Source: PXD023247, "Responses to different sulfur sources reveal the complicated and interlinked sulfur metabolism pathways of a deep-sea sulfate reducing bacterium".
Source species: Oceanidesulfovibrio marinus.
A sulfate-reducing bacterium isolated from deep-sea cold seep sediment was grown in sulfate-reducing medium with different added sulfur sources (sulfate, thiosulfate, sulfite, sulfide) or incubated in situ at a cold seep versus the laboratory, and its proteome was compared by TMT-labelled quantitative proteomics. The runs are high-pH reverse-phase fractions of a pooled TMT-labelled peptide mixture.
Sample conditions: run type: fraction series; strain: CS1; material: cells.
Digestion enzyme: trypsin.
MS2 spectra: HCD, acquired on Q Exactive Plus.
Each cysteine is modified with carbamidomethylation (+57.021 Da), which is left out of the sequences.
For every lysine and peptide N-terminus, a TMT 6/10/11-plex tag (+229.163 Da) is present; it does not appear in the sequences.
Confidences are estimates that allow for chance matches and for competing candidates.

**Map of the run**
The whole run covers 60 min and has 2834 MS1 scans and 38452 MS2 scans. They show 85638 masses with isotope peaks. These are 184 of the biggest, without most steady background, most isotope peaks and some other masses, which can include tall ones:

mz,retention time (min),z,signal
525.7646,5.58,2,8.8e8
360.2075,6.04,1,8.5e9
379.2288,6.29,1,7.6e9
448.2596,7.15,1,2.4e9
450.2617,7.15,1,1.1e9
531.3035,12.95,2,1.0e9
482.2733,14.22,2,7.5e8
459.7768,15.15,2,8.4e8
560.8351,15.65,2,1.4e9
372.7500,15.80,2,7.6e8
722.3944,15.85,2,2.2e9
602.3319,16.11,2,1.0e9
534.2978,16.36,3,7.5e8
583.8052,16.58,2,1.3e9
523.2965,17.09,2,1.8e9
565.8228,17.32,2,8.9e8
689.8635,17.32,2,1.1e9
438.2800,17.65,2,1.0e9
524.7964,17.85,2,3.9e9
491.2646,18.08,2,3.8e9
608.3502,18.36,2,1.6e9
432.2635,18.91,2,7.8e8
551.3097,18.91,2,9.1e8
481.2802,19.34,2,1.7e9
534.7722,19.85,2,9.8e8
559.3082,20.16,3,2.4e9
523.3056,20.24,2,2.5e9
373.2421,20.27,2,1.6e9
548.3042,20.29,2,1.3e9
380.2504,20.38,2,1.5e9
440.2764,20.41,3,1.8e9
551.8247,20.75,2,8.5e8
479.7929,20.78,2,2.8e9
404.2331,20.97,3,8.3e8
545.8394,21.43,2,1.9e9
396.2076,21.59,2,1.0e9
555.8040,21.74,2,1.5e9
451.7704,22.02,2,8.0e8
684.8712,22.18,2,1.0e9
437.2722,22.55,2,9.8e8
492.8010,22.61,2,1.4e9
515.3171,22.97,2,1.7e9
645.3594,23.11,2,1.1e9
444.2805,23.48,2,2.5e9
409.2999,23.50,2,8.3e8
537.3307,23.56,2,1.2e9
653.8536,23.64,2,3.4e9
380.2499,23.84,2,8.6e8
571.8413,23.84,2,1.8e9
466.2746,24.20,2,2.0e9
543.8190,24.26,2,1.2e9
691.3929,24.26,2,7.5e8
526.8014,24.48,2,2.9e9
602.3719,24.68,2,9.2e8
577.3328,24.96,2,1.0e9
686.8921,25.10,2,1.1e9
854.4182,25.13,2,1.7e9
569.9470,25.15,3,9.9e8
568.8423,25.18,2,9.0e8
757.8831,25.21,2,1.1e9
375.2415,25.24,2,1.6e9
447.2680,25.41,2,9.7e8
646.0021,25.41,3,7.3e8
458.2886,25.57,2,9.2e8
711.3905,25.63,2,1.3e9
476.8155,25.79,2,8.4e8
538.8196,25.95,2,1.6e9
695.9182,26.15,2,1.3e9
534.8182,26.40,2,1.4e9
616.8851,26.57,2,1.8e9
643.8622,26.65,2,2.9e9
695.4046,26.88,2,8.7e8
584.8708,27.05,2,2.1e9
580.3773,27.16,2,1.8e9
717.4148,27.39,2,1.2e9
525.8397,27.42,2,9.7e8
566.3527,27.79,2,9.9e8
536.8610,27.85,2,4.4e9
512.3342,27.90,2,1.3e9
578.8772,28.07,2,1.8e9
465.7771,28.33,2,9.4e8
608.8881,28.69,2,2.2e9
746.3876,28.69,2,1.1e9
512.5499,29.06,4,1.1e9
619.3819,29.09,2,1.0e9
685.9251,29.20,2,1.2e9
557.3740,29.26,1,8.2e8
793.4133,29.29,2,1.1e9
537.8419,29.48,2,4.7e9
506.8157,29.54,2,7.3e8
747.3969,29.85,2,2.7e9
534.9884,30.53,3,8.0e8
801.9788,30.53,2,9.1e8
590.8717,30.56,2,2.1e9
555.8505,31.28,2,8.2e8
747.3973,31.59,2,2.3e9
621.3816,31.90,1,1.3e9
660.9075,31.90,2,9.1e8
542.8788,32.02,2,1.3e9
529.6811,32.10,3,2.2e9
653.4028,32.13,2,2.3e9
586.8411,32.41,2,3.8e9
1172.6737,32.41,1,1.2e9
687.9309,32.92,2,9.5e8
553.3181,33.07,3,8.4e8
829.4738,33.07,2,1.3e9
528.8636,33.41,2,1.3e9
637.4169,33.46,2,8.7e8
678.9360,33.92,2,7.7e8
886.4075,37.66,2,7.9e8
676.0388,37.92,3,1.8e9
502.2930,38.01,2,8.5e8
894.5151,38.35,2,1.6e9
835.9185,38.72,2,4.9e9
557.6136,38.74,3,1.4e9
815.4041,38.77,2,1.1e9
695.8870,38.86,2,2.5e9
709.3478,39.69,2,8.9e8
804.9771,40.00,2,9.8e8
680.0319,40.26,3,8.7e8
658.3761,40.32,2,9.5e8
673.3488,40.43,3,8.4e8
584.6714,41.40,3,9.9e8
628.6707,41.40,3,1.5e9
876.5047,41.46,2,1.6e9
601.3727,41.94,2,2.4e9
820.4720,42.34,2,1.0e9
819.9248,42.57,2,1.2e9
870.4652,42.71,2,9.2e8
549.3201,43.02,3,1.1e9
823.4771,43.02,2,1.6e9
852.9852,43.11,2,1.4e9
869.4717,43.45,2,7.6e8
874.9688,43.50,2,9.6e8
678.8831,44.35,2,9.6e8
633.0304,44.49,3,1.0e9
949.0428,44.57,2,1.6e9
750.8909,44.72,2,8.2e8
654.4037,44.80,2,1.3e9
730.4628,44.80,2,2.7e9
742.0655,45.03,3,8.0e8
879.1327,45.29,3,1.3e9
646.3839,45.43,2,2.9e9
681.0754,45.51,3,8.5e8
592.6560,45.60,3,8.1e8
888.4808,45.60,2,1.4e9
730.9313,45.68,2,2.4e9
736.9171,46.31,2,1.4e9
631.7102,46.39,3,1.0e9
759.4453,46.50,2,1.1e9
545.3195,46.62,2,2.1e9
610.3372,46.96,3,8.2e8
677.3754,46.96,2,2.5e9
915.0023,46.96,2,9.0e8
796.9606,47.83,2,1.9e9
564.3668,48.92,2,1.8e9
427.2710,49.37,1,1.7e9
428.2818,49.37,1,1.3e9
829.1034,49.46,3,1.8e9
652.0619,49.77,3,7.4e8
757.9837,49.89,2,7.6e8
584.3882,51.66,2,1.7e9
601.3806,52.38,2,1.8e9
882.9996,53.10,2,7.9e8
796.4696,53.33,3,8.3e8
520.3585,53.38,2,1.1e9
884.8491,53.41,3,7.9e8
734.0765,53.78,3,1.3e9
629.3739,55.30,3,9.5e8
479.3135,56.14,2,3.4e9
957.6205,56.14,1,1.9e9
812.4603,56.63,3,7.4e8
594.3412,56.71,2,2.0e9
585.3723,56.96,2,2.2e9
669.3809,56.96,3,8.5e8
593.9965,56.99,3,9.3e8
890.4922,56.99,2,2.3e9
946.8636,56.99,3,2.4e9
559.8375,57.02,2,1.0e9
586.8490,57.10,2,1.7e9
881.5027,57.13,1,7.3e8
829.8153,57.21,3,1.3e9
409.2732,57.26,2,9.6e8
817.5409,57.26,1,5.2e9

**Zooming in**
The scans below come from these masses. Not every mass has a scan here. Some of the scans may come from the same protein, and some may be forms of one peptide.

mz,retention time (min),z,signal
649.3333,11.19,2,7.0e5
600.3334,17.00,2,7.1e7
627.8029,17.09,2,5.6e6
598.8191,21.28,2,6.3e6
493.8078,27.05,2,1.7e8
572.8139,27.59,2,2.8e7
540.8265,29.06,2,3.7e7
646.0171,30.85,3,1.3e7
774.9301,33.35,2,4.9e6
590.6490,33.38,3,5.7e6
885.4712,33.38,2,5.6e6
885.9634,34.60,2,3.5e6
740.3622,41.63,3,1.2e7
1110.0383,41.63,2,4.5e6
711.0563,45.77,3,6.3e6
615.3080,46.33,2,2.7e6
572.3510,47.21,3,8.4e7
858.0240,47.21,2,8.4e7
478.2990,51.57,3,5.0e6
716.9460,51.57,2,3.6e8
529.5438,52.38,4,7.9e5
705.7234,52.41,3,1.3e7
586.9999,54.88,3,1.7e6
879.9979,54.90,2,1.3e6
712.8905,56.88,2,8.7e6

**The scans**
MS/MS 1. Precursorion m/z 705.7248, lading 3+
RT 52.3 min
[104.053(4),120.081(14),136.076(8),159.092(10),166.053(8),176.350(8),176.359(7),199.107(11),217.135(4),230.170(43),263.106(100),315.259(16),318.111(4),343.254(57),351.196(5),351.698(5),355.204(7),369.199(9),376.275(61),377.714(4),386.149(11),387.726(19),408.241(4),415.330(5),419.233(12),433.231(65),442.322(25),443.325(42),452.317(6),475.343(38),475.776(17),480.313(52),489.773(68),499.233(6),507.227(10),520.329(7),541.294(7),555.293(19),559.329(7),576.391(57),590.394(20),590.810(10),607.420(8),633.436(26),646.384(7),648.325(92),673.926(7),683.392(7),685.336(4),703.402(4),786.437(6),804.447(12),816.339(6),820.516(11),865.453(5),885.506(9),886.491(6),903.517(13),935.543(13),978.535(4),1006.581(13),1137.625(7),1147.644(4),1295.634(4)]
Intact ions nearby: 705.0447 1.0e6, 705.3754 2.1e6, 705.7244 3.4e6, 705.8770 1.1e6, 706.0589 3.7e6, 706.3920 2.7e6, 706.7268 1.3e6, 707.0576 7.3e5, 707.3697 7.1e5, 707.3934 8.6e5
Interpretation: LHPCQLMADLMTVK (99%)
Annotated peaks:
mz,ion
376.275,y1
475.343,y2
576.391,y3
820.516,y5
935.543,y6
1006.581,y7
1137.625,y8
343.254,b1
480.313,b2
369.199,b4 2+
865.453,b5
433.231,b5 2+
978.535,b6
489.773,b6 2+
555.293,b7 2+
590.810,b8 2+
1295.634,b9
648.325,b9 2+
315.259,a1
452.317,a2
318.111,MAD internal
386.149,PCQ internal
499.233,PCQL internal
104.053,imm(M)
230.170,intact tag

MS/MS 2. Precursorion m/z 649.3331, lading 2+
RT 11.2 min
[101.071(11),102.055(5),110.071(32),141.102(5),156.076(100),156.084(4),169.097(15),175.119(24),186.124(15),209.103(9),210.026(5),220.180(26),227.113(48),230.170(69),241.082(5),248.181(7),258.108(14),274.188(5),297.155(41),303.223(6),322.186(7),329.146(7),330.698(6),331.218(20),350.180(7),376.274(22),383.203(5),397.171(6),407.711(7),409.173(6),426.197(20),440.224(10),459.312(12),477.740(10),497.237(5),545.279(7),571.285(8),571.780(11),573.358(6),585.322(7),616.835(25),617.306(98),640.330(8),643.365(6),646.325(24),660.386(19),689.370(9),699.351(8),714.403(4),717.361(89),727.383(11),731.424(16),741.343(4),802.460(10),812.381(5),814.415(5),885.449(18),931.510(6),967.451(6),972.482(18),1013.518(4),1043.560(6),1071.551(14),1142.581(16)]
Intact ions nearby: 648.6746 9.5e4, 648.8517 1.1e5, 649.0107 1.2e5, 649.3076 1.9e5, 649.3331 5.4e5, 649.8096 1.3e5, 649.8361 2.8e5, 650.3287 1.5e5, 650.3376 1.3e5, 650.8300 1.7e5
Interpretation: TPPSDSTGVAH (99%)
Annotated peaks:
mz,ion
156.076,y1
227.113,y2
383.203,y4
571.285,y6
967.451,y10
331.218,b1
727.383,b5
814.415,b6
972.482,b8
1071.551,b9
1142.581,b10
209.103,y2-H2O
303.223,a1
1043.560,a9
640.330,precursor-H2O 2+
397.171,PPSD internal
110.071,imm(H)
230.170,intact tag

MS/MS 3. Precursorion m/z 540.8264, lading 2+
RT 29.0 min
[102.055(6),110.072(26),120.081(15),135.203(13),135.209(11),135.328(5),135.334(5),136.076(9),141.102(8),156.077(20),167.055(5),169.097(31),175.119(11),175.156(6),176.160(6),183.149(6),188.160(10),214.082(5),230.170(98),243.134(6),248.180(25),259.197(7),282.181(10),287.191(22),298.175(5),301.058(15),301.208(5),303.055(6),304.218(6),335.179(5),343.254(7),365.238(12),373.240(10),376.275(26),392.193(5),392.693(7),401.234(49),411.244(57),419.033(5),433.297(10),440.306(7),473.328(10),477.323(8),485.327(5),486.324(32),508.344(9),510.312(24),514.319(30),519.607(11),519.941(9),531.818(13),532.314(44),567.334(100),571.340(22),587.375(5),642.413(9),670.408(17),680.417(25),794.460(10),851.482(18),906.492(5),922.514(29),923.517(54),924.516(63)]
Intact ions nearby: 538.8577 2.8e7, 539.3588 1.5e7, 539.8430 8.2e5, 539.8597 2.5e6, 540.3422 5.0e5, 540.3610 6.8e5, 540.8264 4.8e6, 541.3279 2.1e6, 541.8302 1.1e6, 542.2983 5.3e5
Interpretation: unassigned

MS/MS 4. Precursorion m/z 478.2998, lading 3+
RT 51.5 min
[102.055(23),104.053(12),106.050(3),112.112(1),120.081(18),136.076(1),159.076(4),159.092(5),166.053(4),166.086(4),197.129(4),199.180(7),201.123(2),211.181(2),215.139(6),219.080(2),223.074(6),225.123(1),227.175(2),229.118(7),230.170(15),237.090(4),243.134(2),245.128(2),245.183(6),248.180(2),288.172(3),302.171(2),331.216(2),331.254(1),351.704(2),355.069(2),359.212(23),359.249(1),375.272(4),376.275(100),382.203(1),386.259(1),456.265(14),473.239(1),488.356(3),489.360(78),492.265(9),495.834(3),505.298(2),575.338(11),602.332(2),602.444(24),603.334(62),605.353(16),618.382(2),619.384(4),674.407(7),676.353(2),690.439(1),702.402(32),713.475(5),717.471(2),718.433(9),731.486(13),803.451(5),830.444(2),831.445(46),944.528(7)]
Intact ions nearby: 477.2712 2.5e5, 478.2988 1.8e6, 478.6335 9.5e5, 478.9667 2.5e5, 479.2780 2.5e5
Interpretation: EPFVELLK (99%)
Annotated peaks:
mz,ion
376.275,y1
489.360,y2
245.183,y2 2+
602.444,y3
731.486,y4
359.212,b1
456.265,b2
603.334,b3
702.402,b4
831.445,b5
944.528,b6
359.249,y1-NH3
713.475,y4-H2O
331.216,a1
575.338,a3
674.407,a4
803.451,a5
199.180,LL-CO internal
201.123,VE-CO internal
215.139,EL-CO internal
225.123,EL-H2O internal
227.175,LL internal
229.118,VE internal
243.134,EL internal
245.128,PF internal
473.239,PFVE internal
102.055,imm(E)
120.081,imm(F)
230.170,intact tag

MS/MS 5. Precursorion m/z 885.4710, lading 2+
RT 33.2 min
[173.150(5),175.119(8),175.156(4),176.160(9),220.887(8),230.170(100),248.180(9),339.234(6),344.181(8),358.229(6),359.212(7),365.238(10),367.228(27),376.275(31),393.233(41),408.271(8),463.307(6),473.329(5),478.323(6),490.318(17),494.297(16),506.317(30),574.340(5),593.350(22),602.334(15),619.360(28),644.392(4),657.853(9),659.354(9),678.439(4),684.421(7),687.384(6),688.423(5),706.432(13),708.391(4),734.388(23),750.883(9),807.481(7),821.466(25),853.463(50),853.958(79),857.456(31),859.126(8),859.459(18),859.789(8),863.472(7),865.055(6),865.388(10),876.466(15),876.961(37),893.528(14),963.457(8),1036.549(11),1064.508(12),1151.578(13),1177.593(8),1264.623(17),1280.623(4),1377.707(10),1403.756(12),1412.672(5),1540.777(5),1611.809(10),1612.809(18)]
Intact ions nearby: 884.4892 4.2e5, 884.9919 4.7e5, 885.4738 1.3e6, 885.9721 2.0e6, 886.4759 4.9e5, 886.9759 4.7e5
Interpretation: YLSLTNDDENK (99%)
Annotated peaks:
mz,ion
376.275,y1
490.318,y2
619.360,y3
734.388,y4
963.457,y6
1064.508,y7
1177.593,y8
1264.623,y9
1377.707,y10
393.233,b1
506.317,b2
593.350,b3
706.432,b4
807.481,b5
1036.549,b7
1151.578,b8
1280.623,b9
602.334,y3-NH3
688.423,b4-H2O
365.238,a1
478.323,a2
678.439,a4
876.466,precursor-H2O 2+
876.961,precursor-NH3 2+
230.170,intact tag

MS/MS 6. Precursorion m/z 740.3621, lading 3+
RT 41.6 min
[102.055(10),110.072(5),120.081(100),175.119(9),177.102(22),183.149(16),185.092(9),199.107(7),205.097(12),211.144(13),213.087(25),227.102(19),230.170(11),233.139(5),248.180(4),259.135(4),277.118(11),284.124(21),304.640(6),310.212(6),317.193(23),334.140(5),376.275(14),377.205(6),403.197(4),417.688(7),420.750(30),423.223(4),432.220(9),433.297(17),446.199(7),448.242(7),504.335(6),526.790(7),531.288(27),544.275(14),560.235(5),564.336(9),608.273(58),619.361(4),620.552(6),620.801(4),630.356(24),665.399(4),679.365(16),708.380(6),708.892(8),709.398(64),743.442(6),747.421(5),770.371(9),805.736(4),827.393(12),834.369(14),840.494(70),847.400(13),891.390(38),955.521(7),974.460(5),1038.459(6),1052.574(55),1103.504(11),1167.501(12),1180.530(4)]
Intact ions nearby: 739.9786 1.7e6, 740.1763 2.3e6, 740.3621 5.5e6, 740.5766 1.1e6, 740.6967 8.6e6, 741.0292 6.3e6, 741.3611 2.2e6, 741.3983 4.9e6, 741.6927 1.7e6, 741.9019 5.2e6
Interpretation: M(ox)ACPEGFEPDPLVVDAAR (99%)
Annotated peaks:
mz,ion
175.119,y1
317.193,y3
432.220,y4
531.288,y5
630.356,y6
743.442,y7
840.494,y8
420.750,y8 2+
955.521,y9
1052.574,y10
526.790,y10 2+
377.205,b1
448.242,b2
608.273,b3
834.369,b5
891.390,b6
1038.459,b7
1167.501,b8
544.275,b3-CH4SO
770.371,b5-CH4SO
827.393,b6-CH4SO
974.460,b7-CH4SO
1103.504,b8-CH4SO
177.102,GF-CO internal
183.149,PL-CO internal
185.092,PD-CO internal
199.107,PE-CO internal
205.097,GF internal
211.144,PL internal
213.087,PD internal
227.102,PE internal
277.118,FE internal
284.124,PEG internal
310.212,PLV internal
334.140,EGF internal
423.223,PDPL internal
560.235,PEGFE internal
102.055,imm(E)
120.081,imm(F)
230.170,intact tag

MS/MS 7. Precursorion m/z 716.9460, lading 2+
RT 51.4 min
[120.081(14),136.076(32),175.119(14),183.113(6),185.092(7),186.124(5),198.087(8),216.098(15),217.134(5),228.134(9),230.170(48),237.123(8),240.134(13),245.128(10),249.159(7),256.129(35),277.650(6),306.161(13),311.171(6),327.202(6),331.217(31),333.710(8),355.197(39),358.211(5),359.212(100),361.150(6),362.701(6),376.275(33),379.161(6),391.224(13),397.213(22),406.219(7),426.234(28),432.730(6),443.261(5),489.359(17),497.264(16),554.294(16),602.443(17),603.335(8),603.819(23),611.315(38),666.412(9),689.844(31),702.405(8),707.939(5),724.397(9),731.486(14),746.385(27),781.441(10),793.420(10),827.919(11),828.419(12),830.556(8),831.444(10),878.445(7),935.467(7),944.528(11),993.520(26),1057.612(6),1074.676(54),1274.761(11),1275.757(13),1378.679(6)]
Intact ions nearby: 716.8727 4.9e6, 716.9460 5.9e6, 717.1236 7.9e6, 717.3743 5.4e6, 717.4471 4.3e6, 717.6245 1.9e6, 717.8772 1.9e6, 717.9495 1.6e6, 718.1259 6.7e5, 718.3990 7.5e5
The same neutral mass as scan 4, in a different charge state and at about the same time. Recurring here: that scan's b3, b4, b5, b6, y1, y2, y3 and y4.
Interpretation: EPFVELLK (99%)
Annotated peaks:
mz,ion
376.275,y1
489.359,y2
602.443,y3
731.486,y4
830.556,y5
1074.676,y7
359.212,b1
603.335,b3
702.405,b4
831.444,b5
944.528,b6
1057.612,b7
331.217,a1
707.939,precursor-H2O 2+
120.081,imm(F)
230.170,intact tag

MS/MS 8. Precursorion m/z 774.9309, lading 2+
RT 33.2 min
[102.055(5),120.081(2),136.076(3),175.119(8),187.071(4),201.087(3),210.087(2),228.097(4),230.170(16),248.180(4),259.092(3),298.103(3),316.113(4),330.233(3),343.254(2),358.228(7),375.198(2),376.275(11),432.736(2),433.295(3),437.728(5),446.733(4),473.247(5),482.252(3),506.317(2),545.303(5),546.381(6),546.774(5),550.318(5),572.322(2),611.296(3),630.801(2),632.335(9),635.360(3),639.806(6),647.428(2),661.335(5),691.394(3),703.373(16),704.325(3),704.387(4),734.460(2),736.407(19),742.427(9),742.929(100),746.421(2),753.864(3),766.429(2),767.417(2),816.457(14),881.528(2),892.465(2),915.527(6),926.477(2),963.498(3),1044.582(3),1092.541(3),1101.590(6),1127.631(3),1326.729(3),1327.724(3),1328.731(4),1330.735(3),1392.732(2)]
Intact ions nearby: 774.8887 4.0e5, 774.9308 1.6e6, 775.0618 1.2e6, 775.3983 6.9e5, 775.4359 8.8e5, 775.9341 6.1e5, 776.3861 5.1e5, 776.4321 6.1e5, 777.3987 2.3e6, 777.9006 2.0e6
Interpretation: QM(ox)YFSTGLK (90%)
Annotated peaks:
mz,ion
376.275,y1
546.381,y3
647.428,y4
734.460,y5
881.528,y6
1044.582,y7
358.228,b1
1127.631,y8-CH4SO
330.233,a1
742.929,precursor-CH4SO 2+
120.081,imm(F)
136.076,imm(Y)
230.170,intact tag

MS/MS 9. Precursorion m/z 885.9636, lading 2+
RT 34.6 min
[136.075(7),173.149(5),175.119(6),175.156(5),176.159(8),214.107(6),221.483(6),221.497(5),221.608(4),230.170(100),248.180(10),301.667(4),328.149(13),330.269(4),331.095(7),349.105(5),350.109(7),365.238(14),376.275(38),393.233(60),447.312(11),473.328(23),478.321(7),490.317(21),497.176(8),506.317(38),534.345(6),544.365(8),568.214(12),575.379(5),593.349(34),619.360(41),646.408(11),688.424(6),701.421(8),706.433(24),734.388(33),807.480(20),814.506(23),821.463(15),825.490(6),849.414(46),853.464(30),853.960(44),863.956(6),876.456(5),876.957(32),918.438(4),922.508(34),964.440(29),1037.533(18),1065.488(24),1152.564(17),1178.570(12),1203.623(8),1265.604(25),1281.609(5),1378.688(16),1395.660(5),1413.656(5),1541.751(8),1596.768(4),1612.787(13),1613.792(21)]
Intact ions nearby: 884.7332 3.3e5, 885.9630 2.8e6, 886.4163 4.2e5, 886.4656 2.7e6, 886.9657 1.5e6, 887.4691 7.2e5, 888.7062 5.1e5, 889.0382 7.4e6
Compared with scan 5, the neutral mass is about 0.99 Da heavier. Shared peaks include that scan's b2, b3, b4, b5, y1, y2, y3 and y4. Moved by the same mass: scan 5's b7 to 1037.533, b8 to 1152.564, b9 to 1281.609, y6 to 964.440, y7 to 1065.488.
Interpretation: YLSLTN(deam)DDENK (99%)
Annotated peaks:
mz,ion
376.275,y1
490.317,y2
619.360,y3
734.388,y4
849.414,y5
964.440,y6
1065.488,y7
1178.570,y8
1265.604,y9
1378.688,y10
393.233,b1
506.317,b2
593.349,b3
706.433,b4
807.480,b5
922.508,b6
1037.533,b7
1152.564,b8
1281.609,b9
688.424,b4-H2O
365.238,a1
478.321,a2
876.957,precursor-H2O 2+
136.075,imm(Y)
230.170,intact tag

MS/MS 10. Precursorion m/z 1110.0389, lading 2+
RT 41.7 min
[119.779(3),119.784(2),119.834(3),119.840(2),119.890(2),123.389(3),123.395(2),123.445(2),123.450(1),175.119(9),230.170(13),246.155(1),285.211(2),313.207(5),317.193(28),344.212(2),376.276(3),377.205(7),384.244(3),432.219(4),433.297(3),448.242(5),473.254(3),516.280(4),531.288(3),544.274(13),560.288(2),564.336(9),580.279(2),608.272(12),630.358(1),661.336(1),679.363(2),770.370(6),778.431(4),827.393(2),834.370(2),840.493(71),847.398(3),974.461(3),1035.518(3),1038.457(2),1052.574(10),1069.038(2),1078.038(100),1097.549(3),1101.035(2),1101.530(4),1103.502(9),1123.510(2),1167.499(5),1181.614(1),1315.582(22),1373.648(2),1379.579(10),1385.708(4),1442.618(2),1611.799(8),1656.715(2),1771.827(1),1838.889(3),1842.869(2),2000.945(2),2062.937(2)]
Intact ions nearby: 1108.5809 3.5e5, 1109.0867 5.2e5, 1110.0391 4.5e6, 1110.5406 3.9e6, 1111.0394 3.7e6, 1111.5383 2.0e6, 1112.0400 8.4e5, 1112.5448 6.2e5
The same neutral mass as scan 6, at another charge and at about the same time. The peaks in common include scan 6's b8, y1, y3, y4, y5, y6, y8 and y10.
Interpretation: M(ox)ACPEGFEPDPLVVDAAR (99%)
Annotated peaks:
mz,ion
175.119,y1
246.155,y2
317.193,y3
432.219,y4
531.288,y5
630.358,y6
840.493,y8
1052.574,y10
1181.614,y11
1385.708,y13
1611.799,y15
1771.827,y16
1842.869,y17
377.205,b1
448.242,b2
608.272,b3
834.370,b5
1038.457,b7
1167.499,b8
1379.579,b10
384.244,b2-CH4SO
544.274,b3-CH4SO
770.370,b5-CH4SO
827.393,b6-CH4SO
974.461,b7-CH4SO
1103.502,b8-CH4SO
1315.582,b10-CH4SO
1838.889,b15-CH4SO
580.279,a3
1078.038,precursor-CH4SO 2+
1101.035,precursor-H2O 2+
1101.530,precursor-NH3 2+
230.170,intact tag

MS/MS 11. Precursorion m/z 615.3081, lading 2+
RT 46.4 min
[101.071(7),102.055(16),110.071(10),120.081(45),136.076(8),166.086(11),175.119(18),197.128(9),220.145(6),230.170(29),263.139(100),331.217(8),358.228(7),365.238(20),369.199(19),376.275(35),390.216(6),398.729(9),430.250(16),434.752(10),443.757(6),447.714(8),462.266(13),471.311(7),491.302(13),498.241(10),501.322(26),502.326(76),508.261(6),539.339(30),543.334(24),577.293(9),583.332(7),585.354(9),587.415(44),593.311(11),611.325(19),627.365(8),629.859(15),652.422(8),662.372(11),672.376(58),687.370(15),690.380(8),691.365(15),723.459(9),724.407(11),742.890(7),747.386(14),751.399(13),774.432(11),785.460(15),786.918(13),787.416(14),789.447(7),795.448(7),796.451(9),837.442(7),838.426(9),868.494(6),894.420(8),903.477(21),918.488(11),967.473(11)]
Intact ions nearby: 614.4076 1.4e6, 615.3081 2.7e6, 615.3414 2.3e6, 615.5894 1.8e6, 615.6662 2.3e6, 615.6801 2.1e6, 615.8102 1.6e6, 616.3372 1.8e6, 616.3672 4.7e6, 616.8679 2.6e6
Interpretation: M(ox)QSVFEPF (98%)
Annotated peaks:
mz,ion
166.086,y1
263.139,y2
691.365,b4
838.426,b5
967.473,b6
627.365,b4-CH4SO
774.432,b5-CH4SO
903.477,b6-CH4SO
101.071,imm(Q)
102.055,imm(E)
120.081,imm(F)
230.170,intact tag

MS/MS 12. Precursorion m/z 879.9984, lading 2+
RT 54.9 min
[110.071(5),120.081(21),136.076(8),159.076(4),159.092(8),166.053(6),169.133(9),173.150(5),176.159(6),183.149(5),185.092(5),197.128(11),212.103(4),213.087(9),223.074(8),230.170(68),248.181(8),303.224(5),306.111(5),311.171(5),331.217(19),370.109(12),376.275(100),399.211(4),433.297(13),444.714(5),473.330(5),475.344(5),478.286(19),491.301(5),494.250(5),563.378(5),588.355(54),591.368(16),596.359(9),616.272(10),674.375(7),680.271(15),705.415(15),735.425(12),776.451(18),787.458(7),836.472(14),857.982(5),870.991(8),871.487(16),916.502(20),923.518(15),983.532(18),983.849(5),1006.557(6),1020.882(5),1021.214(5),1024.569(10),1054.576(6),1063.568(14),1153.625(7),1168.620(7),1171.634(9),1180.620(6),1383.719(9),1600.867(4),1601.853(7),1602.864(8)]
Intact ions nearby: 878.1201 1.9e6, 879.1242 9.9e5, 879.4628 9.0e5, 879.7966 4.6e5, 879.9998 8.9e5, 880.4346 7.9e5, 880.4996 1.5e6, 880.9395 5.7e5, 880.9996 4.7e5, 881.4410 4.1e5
Interpretation: TFLNAFTFPDK (99%)
Annotated peaks:
mz,ion
376.275,y1
491.301,y2
588.355,y3
735.425,y4
836.472,y5
983.532,y6
1054.576,y7
1168.620,y8
331.217,b1
478.286,b2
591.368,b3
705.415,b4
776.451,b5
923.518,b6
1024.569,b7
1171.634,b8
1383.719,b10
1006.557,b7-H2O
1153.625,b8-H2O
303.224,a1
563.378,a3
870.991,precursor-H2O 2+
871.487,precursor-NH3 2+
185.092,PD-CO internal
213.087,PD internal
120.081,imm(F)
230.170,intact tag

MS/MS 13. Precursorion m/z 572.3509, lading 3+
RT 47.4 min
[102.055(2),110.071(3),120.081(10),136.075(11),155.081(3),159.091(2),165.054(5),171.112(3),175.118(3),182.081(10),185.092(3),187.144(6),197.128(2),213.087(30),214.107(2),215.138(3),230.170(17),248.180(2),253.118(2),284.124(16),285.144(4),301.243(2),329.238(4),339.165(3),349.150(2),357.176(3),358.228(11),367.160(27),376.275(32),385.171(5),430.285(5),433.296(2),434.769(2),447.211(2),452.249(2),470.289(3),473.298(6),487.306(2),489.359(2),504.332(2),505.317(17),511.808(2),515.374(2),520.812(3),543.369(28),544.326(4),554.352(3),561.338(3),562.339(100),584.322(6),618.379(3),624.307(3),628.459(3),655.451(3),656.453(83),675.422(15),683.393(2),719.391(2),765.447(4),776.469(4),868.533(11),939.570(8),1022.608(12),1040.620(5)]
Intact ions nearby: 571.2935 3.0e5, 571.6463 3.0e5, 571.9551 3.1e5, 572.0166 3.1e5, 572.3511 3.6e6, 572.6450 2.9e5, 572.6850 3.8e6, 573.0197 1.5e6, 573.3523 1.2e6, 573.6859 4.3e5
Interpretation: VTLLPDATLGEK (99%)
Annotated peaks:
mz,ion
376.275,y1
505.317,y2
562.339,y3
675.422,y4
776.469,y5
329.238,b1
430.285,b2
543.369,b3
656.453,b4
868.533,b6
939.570,b7
1040.620,b8
487.306,y2-H2O
544.326,y3-H2O
1022.608,b8-H2O
301.243,a1
515.374,a3
628.459,a4
171.112,LG internal
185.092,PD-CO internal
187.144,TL-CO internal
197.128,TL-H2O internal
213.087,PD internal
215.138,TL internal
284.124,PDA internal
385.171,PDAT internal
102.055,imm(E)
230.170,intact tag

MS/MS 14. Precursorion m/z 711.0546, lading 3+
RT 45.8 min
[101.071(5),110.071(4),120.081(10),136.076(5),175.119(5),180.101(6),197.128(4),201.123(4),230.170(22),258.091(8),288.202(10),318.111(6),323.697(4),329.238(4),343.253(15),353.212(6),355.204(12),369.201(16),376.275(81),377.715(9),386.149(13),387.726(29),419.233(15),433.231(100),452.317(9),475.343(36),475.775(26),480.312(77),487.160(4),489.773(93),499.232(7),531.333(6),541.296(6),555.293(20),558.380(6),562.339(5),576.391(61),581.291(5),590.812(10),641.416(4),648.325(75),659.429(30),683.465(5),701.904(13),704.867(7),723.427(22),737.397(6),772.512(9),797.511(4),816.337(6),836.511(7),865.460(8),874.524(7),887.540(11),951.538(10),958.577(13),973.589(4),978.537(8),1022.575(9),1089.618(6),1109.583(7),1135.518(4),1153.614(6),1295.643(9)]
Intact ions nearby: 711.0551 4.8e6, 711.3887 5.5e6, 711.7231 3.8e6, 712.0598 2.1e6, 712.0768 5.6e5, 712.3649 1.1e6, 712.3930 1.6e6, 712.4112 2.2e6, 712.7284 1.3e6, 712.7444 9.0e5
Compared with scan 1, the neutral mass is about 15.99 Da heavier. Shared peaks include that scan's b6 2+, b7 2+, b8 2+, b9, b9 2+, y1, y2 and y3. Moved by the same mass: that scan's y5 to 836.511, y6 to 951.538, y7 to 1022.575, y8 to 1153.614.
Interpretation: LHPCQLMADLM(ox)TVK (99%)
Annotated peaks:
mz,ion
376.275,y1
475.343,y2
576.391,y3
723.427,y4
836.511,y5
951.538,y6
1022.575,y7
1153.614,y8
343.253,b1
480.312,b2
737.397,b4
369.201,b4 2+
865.460,b5
433.231,b5 2+
978.537,b6
489.773,b6 2+
1109.583,b7
555.293,b7 2+
590.812,b8 2+
1295.643,b9
648.325,b9 2+
704.867,b10 2+
558.380,y3-H2O
659.429,y4-CH4SO
353.212,y4-H2O 2+
772.512,y5-CH4SO
887.540,y6-CH4SO
958.577,y7-CH4SO
1089.618,y8-CH4SO
452.317,a2
201.123,TV internal
258.091,PC internal
318.111,MAD internal
386.149,PCQ internal
499.232,PCQL internal
101.071,imm(Q)
110.071,imm(H)
230.170,intact tag

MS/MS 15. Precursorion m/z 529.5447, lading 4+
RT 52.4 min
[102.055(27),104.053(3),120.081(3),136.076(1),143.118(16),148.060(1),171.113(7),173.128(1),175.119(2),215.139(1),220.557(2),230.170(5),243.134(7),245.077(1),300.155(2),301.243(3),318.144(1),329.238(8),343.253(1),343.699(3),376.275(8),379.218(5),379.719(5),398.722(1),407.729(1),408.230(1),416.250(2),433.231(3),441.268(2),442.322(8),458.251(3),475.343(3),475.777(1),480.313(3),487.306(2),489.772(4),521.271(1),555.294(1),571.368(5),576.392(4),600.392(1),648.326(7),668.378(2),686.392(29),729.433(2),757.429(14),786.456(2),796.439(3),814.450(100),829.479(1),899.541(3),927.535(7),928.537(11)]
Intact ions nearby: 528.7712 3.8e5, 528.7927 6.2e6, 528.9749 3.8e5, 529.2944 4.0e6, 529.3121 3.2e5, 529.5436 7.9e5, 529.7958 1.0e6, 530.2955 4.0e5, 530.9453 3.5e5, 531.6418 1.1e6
The same neutral mass as scan 1, in a different charge state and at about the same time. The peaks in common include scan 1's b2, b5 2+, b6 2+, b7 2+, b9 2+, y1, y2 and y3.
Interpretation: LHPCQLMADLMTVK (90%)
Annotated peaks:
mz,ion
376.275,y1
475.343,y2
576.392,y3
343.253,b1
480.313,b2
433.231,b5 2+
489.772,b6 2+
555.294,b7 2+
648.326,b9 2+
104.053,imm(M)
230.170,intact tag

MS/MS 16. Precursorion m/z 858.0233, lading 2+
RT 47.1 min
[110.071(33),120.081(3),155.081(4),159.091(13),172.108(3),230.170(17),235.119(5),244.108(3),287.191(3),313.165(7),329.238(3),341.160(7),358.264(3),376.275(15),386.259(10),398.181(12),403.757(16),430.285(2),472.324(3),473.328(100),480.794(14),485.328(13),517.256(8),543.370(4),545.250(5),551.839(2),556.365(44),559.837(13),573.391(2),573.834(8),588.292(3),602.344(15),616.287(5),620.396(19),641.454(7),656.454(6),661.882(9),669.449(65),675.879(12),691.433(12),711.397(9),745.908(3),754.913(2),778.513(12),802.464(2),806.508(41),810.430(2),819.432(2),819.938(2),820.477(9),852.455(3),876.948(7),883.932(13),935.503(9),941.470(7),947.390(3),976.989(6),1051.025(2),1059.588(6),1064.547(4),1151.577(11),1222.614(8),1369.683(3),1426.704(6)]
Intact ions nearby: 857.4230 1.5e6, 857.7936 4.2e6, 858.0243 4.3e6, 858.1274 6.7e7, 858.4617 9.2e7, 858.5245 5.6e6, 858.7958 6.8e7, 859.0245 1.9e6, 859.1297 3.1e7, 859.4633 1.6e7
The same neutral mass as scan 13, in a different charge state and at about the same time. Shared peaks include that scan's b1, b2, b3, b4 and y1.
Interpretation: VTLLPDATLGEK (90%)
Annotated peaks:
mz,ion
376.275,y1
1059.588,y8
329.238,b1
430.285,b2
543.370,b3
656.454,b4
358.264,y1-H2O
230.170,intact tag
Looks chimeric with: GVVAIHPGWGFASEDEAFPK (3+), giving b2 386.259, y2 473.328, b3 485.328, b4 556.365, y3 620.396, b5 669.449, y4 691.433, b6 806.508, y5 820.477, y6 935.503, y7 1064.547, y8 1151.577, y9 1222.614, y10 1369.683, y11 1426.704

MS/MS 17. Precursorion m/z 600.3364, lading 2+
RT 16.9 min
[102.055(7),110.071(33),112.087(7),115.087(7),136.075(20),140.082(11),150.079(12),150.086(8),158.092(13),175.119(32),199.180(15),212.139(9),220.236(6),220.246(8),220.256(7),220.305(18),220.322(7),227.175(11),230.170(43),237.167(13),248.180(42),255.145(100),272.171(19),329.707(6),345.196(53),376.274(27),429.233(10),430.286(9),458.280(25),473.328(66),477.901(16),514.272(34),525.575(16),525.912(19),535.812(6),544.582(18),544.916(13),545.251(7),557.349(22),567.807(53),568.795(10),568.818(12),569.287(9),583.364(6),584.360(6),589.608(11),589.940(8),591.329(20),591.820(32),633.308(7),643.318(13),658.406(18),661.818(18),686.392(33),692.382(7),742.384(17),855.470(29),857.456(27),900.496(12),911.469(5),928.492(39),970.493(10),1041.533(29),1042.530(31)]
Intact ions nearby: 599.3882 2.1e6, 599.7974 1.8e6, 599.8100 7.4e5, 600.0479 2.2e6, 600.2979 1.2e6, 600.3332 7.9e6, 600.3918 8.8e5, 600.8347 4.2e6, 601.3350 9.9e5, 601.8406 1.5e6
Interpretation: DIVENGAPR (99%)
Annotated peaks:
mz,ion
175.119,y1
272.171,y2
514.272,y5
643.318,y6
742.384,y7
855.470,y8
345.196,b1
458.280,b2
557.349,b3
686.392,b4
857.456,b6
928.492,b7
158.092,y1-NH3
255.145,y2-NH3
911.469,b7-NH3
430.286,a2
900.496,a7
591.329,precursor-H2O 2+
591.820,precursor-NH3 2+
102.055,imm(E)
112.087,imm(R-NH3)
230.170,intact tag

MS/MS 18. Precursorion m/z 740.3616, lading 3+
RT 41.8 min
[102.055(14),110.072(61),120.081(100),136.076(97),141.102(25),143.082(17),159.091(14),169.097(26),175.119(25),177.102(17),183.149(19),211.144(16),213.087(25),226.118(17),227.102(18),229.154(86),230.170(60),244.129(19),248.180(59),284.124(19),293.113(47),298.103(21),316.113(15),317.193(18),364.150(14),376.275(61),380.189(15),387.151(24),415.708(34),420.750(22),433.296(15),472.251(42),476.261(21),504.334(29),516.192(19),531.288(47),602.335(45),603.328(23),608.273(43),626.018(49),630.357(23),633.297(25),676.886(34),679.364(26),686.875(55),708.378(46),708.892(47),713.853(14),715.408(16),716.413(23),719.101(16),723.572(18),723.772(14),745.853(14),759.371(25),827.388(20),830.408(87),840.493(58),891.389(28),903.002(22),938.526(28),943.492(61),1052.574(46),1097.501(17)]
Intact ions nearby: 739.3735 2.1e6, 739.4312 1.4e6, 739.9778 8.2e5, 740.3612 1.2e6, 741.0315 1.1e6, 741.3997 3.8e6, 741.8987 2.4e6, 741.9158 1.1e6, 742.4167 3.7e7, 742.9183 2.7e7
The same neutral mass as scan 10, in a different charge state and at about the same time. The peaks in common include scan 10's b3, y1, y3, y5, y6, y8 and y10.
Interpretation: M(ox)ACPEGFEPDPLVVDAAR (90%)
Annotated peaks:
mz,ion
175.119,y1
317.193,y3
531.288,y5
630.357,y6
840.493,y8
420.750,y8 2+
1052.574,y10
608.273,b3
891.389,b6
827.388,b6-CH4SO
102.055,imm(E)
120.081,imm(F)
230.170,intact tag

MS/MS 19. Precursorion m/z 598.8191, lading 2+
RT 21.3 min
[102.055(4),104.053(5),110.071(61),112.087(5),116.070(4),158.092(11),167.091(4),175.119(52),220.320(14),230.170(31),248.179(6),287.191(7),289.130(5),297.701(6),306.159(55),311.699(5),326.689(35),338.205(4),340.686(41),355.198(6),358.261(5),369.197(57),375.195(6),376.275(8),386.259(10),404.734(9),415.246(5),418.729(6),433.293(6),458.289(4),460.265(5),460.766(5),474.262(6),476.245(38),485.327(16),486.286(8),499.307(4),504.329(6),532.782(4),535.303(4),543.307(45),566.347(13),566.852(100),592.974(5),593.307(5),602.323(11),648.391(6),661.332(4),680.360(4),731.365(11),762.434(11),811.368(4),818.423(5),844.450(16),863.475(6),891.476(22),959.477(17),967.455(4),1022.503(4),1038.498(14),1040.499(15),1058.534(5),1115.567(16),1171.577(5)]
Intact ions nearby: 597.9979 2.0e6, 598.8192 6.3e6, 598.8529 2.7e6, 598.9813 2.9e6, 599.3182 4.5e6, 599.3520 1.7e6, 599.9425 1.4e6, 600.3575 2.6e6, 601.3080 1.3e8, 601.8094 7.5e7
Interpretation: GVVYNEMR (99%)
Annotated peaks:
mz,ion
175.119,y1
306.159,y2
811.368,y6
287.191,b1
386.259,b2
485.327,b3
648.391,b4
762.434,b5
891.476,b6
158.092,y1-NH3
289.130,y2-NH3
358.261,a2
863.475,a6
102.055,imm(E)
104.053,imm(M)
112.087,imm(R-NH3)
230.170,intact tag

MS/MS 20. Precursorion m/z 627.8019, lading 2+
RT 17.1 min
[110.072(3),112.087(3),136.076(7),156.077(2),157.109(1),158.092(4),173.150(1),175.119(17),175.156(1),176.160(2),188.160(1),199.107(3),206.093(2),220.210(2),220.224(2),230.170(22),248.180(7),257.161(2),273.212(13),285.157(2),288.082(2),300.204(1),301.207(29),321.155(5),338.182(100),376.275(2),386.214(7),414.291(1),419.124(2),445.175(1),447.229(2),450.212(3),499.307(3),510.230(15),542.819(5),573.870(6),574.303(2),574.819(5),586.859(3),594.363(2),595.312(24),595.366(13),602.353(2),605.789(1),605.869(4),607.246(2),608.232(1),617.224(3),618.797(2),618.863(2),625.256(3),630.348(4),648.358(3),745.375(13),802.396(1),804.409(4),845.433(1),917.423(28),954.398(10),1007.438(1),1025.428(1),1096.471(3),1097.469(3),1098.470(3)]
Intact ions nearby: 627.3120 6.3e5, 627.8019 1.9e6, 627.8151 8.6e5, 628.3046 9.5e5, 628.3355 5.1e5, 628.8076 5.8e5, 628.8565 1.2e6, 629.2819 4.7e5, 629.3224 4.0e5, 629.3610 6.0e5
Interpretation: ASNQDSM(ox)TR (45%)
Annotated peaks:
mz,ion
175.119,y1
510.230,y4
625.256,y5
954.398,y8
301.207,b1
630.348,b4
745.375,b5
157.109,y1-H2O
158.092,y1-NH3
607.246,y5-H2O
608.232,y5-NH3
273.212,a1
618.797,precursor-H2O 2+
112.087,imm(R-NH3)
230.170,intact tag

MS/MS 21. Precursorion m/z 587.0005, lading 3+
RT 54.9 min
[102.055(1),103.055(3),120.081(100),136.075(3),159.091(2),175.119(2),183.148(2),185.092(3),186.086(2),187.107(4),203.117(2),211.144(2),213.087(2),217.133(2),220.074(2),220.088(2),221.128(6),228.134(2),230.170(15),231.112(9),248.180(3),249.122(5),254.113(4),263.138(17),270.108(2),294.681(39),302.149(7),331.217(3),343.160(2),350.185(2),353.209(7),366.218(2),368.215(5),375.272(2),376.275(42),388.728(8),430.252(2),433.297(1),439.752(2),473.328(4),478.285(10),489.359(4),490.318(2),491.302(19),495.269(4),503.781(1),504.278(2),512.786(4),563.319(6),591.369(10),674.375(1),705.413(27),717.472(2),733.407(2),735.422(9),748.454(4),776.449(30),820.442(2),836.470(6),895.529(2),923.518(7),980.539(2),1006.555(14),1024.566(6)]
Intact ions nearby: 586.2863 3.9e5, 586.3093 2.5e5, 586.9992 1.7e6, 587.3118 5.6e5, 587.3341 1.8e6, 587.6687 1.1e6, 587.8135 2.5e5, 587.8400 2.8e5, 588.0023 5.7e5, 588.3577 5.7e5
Same neutral mass as scan 12, at another charge and at about the same time. Shared peaks include scan 12's b4, b5, b6, b7, y1, y2, y4 and y5.
Interpretation: TFLNAFTFPDK (99%)
Annotated peaks:
mz,ion
376.275,y1
491.302,y2
294.681,y3 2+
735.422,y4
368.215,y4 2+
836.470,y5
331.217,b1
478.285,b2
591.369,b3
705.413,b4
776.449,b5
923.518,b6
1024.566,b7
1006.555,b7-H2O
748.454,a5
185.092,PD-CO internal
186.086,NA internal
213.087,PD internal
221.128,FT-CO internal
228.134,LN internal
231.112,FT-H2O internal
249.122,FT internal
120.081,imm(F)
230.170,intact tag

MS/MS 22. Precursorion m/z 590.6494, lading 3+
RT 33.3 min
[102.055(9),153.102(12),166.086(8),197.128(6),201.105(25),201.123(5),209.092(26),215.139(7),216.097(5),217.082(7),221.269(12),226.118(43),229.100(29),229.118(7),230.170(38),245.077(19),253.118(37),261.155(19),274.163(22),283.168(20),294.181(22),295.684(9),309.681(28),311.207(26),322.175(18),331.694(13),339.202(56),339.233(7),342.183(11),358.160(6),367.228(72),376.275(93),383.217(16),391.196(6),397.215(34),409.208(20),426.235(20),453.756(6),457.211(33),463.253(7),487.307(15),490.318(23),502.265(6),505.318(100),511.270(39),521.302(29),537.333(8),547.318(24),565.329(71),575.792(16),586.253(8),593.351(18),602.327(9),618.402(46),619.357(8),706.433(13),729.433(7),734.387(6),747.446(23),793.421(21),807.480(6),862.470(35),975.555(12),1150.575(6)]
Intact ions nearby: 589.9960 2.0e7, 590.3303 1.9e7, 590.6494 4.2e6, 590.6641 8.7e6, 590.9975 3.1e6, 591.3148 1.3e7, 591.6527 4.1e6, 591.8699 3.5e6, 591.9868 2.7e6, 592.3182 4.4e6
The same neutral mass as scan 5, at another charge and at about the same time. Shared peaks include scan 5's b3, b4, b5, y1, y2, y3 and y4.
Interpretation: YLSLTNDDENK (90%)
Annotated peaks:
mz,ion
376.275,y1
490.318,y2
619.357,y3
734.387,y4
593.351,b3
706.433,b4
807.480,b5
102.055,imm(E)
230.170,intact tag
Looks chimeric with: HPTPMLDELEK (3+), giving y2 505.318, b3 565.329, y3 618.402, y4 747.446, b5 793.421, y5 862.470, y6 975.555, b8 1150.575

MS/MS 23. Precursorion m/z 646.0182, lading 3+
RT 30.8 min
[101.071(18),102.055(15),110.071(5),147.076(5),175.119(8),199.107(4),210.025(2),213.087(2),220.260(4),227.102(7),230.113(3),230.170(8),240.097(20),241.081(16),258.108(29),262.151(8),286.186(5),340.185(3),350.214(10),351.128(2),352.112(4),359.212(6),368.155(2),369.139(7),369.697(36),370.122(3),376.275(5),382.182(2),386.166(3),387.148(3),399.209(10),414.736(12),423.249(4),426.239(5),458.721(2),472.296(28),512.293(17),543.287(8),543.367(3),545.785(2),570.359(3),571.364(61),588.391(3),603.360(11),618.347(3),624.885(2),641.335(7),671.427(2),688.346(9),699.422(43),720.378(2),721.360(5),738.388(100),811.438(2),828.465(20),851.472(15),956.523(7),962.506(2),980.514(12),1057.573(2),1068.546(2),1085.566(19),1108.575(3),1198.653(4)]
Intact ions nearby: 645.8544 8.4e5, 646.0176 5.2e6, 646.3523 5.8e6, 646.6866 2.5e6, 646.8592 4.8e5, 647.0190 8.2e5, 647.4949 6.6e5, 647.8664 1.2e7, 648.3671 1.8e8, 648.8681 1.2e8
Interpretation: ELVQEQELPELHSR (99%)
Annotated peaks:
mz,ion
175.119,y1
262.151,y2
399.209,y3
512.293,y4
641.335,y5
738.388,y6
369.697,y6 2+
851.472,y7
426.239,y7 2+
980.514,y8
1108.575,y9
359.212,b1
472.296,b2
571.364,b3
699.422,b4
828.465,b5
956.523,b6
1085.566,b7
1198.653,b8
382.182,y3-NH3
720.378,y6-H2O
721.360,y6-NH3
962.506,y8-H2O
545.785,y9-H2O 2+
811.438,b5-NH3
1068.546,b7-NH3
543.367,a3
671.427,a4
1057.573,a7
199.107,PE-CO internal
227.102,PE internal
230.113,QE-CO internal
240.097,QE-H2O internal
258.108,QE internal
340.185,ELP internal
368.155,QEQ-H2O internal
369.139,EQE-H2O internal
386.166,QEQ internal
387.148,EQE internal
101.071,imm(Q)
102.055,imm(E)
110.071,imm(H)
230.170,intact tag

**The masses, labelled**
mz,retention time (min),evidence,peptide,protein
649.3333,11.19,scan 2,TPPSDSTGVAH,Peptidase M16 (A0ABX6NEW2)
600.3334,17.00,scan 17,DIVENGAPR,Peptidase M16 (A0ABX6NEW2)
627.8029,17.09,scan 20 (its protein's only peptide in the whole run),ASNQDSM(ox)TR (only a guess),"Phospholipase (A0A6P1ZH04), if the peptide is right (rests on one peptide)"
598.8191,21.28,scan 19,GVVYNEMR,Peptidase M16 (A0ABX6NEW2)
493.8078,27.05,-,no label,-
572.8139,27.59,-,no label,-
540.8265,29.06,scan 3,no label,-
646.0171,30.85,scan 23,ELVQEQELPELHSR,Peptidase M16 (A0ABX6NEW2)
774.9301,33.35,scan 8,QM(ox)YFSTGLK,Peptidase M16 (A0ABX6NEW2)
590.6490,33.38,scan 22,YLSLTNDDENK,Peptidase M16 (A0ABX6NEW2)
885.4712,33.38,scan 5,YLSLTNDDENK,Peptidase M16 (A0ABX6NEW2)
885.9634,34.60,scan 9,YLSLTN(deam)DDENK,Peptidase M16 (A0ABX6NEW2)
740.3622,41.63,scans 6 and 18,M(ox)ACPEGFEPDPLVVDAAR,argF
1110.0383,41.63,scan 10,M(ox)ACPEGFEPDPLVVDAAR,argF
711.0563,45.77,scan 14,LHPCQLMADLM(ox)TVK,argF
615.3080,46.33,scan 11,M(ox)QSVFEPF,argF
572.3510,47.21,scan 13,VTLLPDATLGEK,Peptidase M16 (A0ABX6NEW2)
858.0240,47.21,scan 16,VTLLPDATLGEK,Peptidase M16 (A0ABX6NEW2)
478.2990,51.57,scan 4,EPFVELLK,Peptidase M16 (A0ABX6NEW2)
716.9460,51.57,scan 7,EPFVELLK,Peptidase M16 (A0ABX6NEW2)
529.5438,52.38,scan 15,LHPCQLMADLMTVK,argF
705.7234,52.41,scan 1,LHPCQLMADLMTVK,argF
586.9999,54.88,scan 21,TFLNAFTFPDK,Peptidase M16 (A0ABX6NEW2)
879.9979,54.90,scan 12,TFLNAFTFPDK,Peptidase M16 (A0ABX6NEW2)
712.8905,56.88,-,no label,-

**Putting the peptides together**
- Scans 1, 6, 10, 11, 14, 15 and 18: 3 peptides of Ornithine carbamoyltransferase (argF, A0ABX6NEA0). These scans cover residues 126-139, 176-193 and 232-239 of its 300 residues.
- Scans 2, 4, 5, 7, 8, 9, 12, 13, 16, 17, 19, 21, 22 and 23: 9 peptides of Peptidase M16 (E8L03_09480, A0ABX6NEW2). These scans cover residues 10-23, 36-46, 54-64, 81-88, 93-103, 157-164, 343-351, 371-379 and 462-473 of its 985 residues.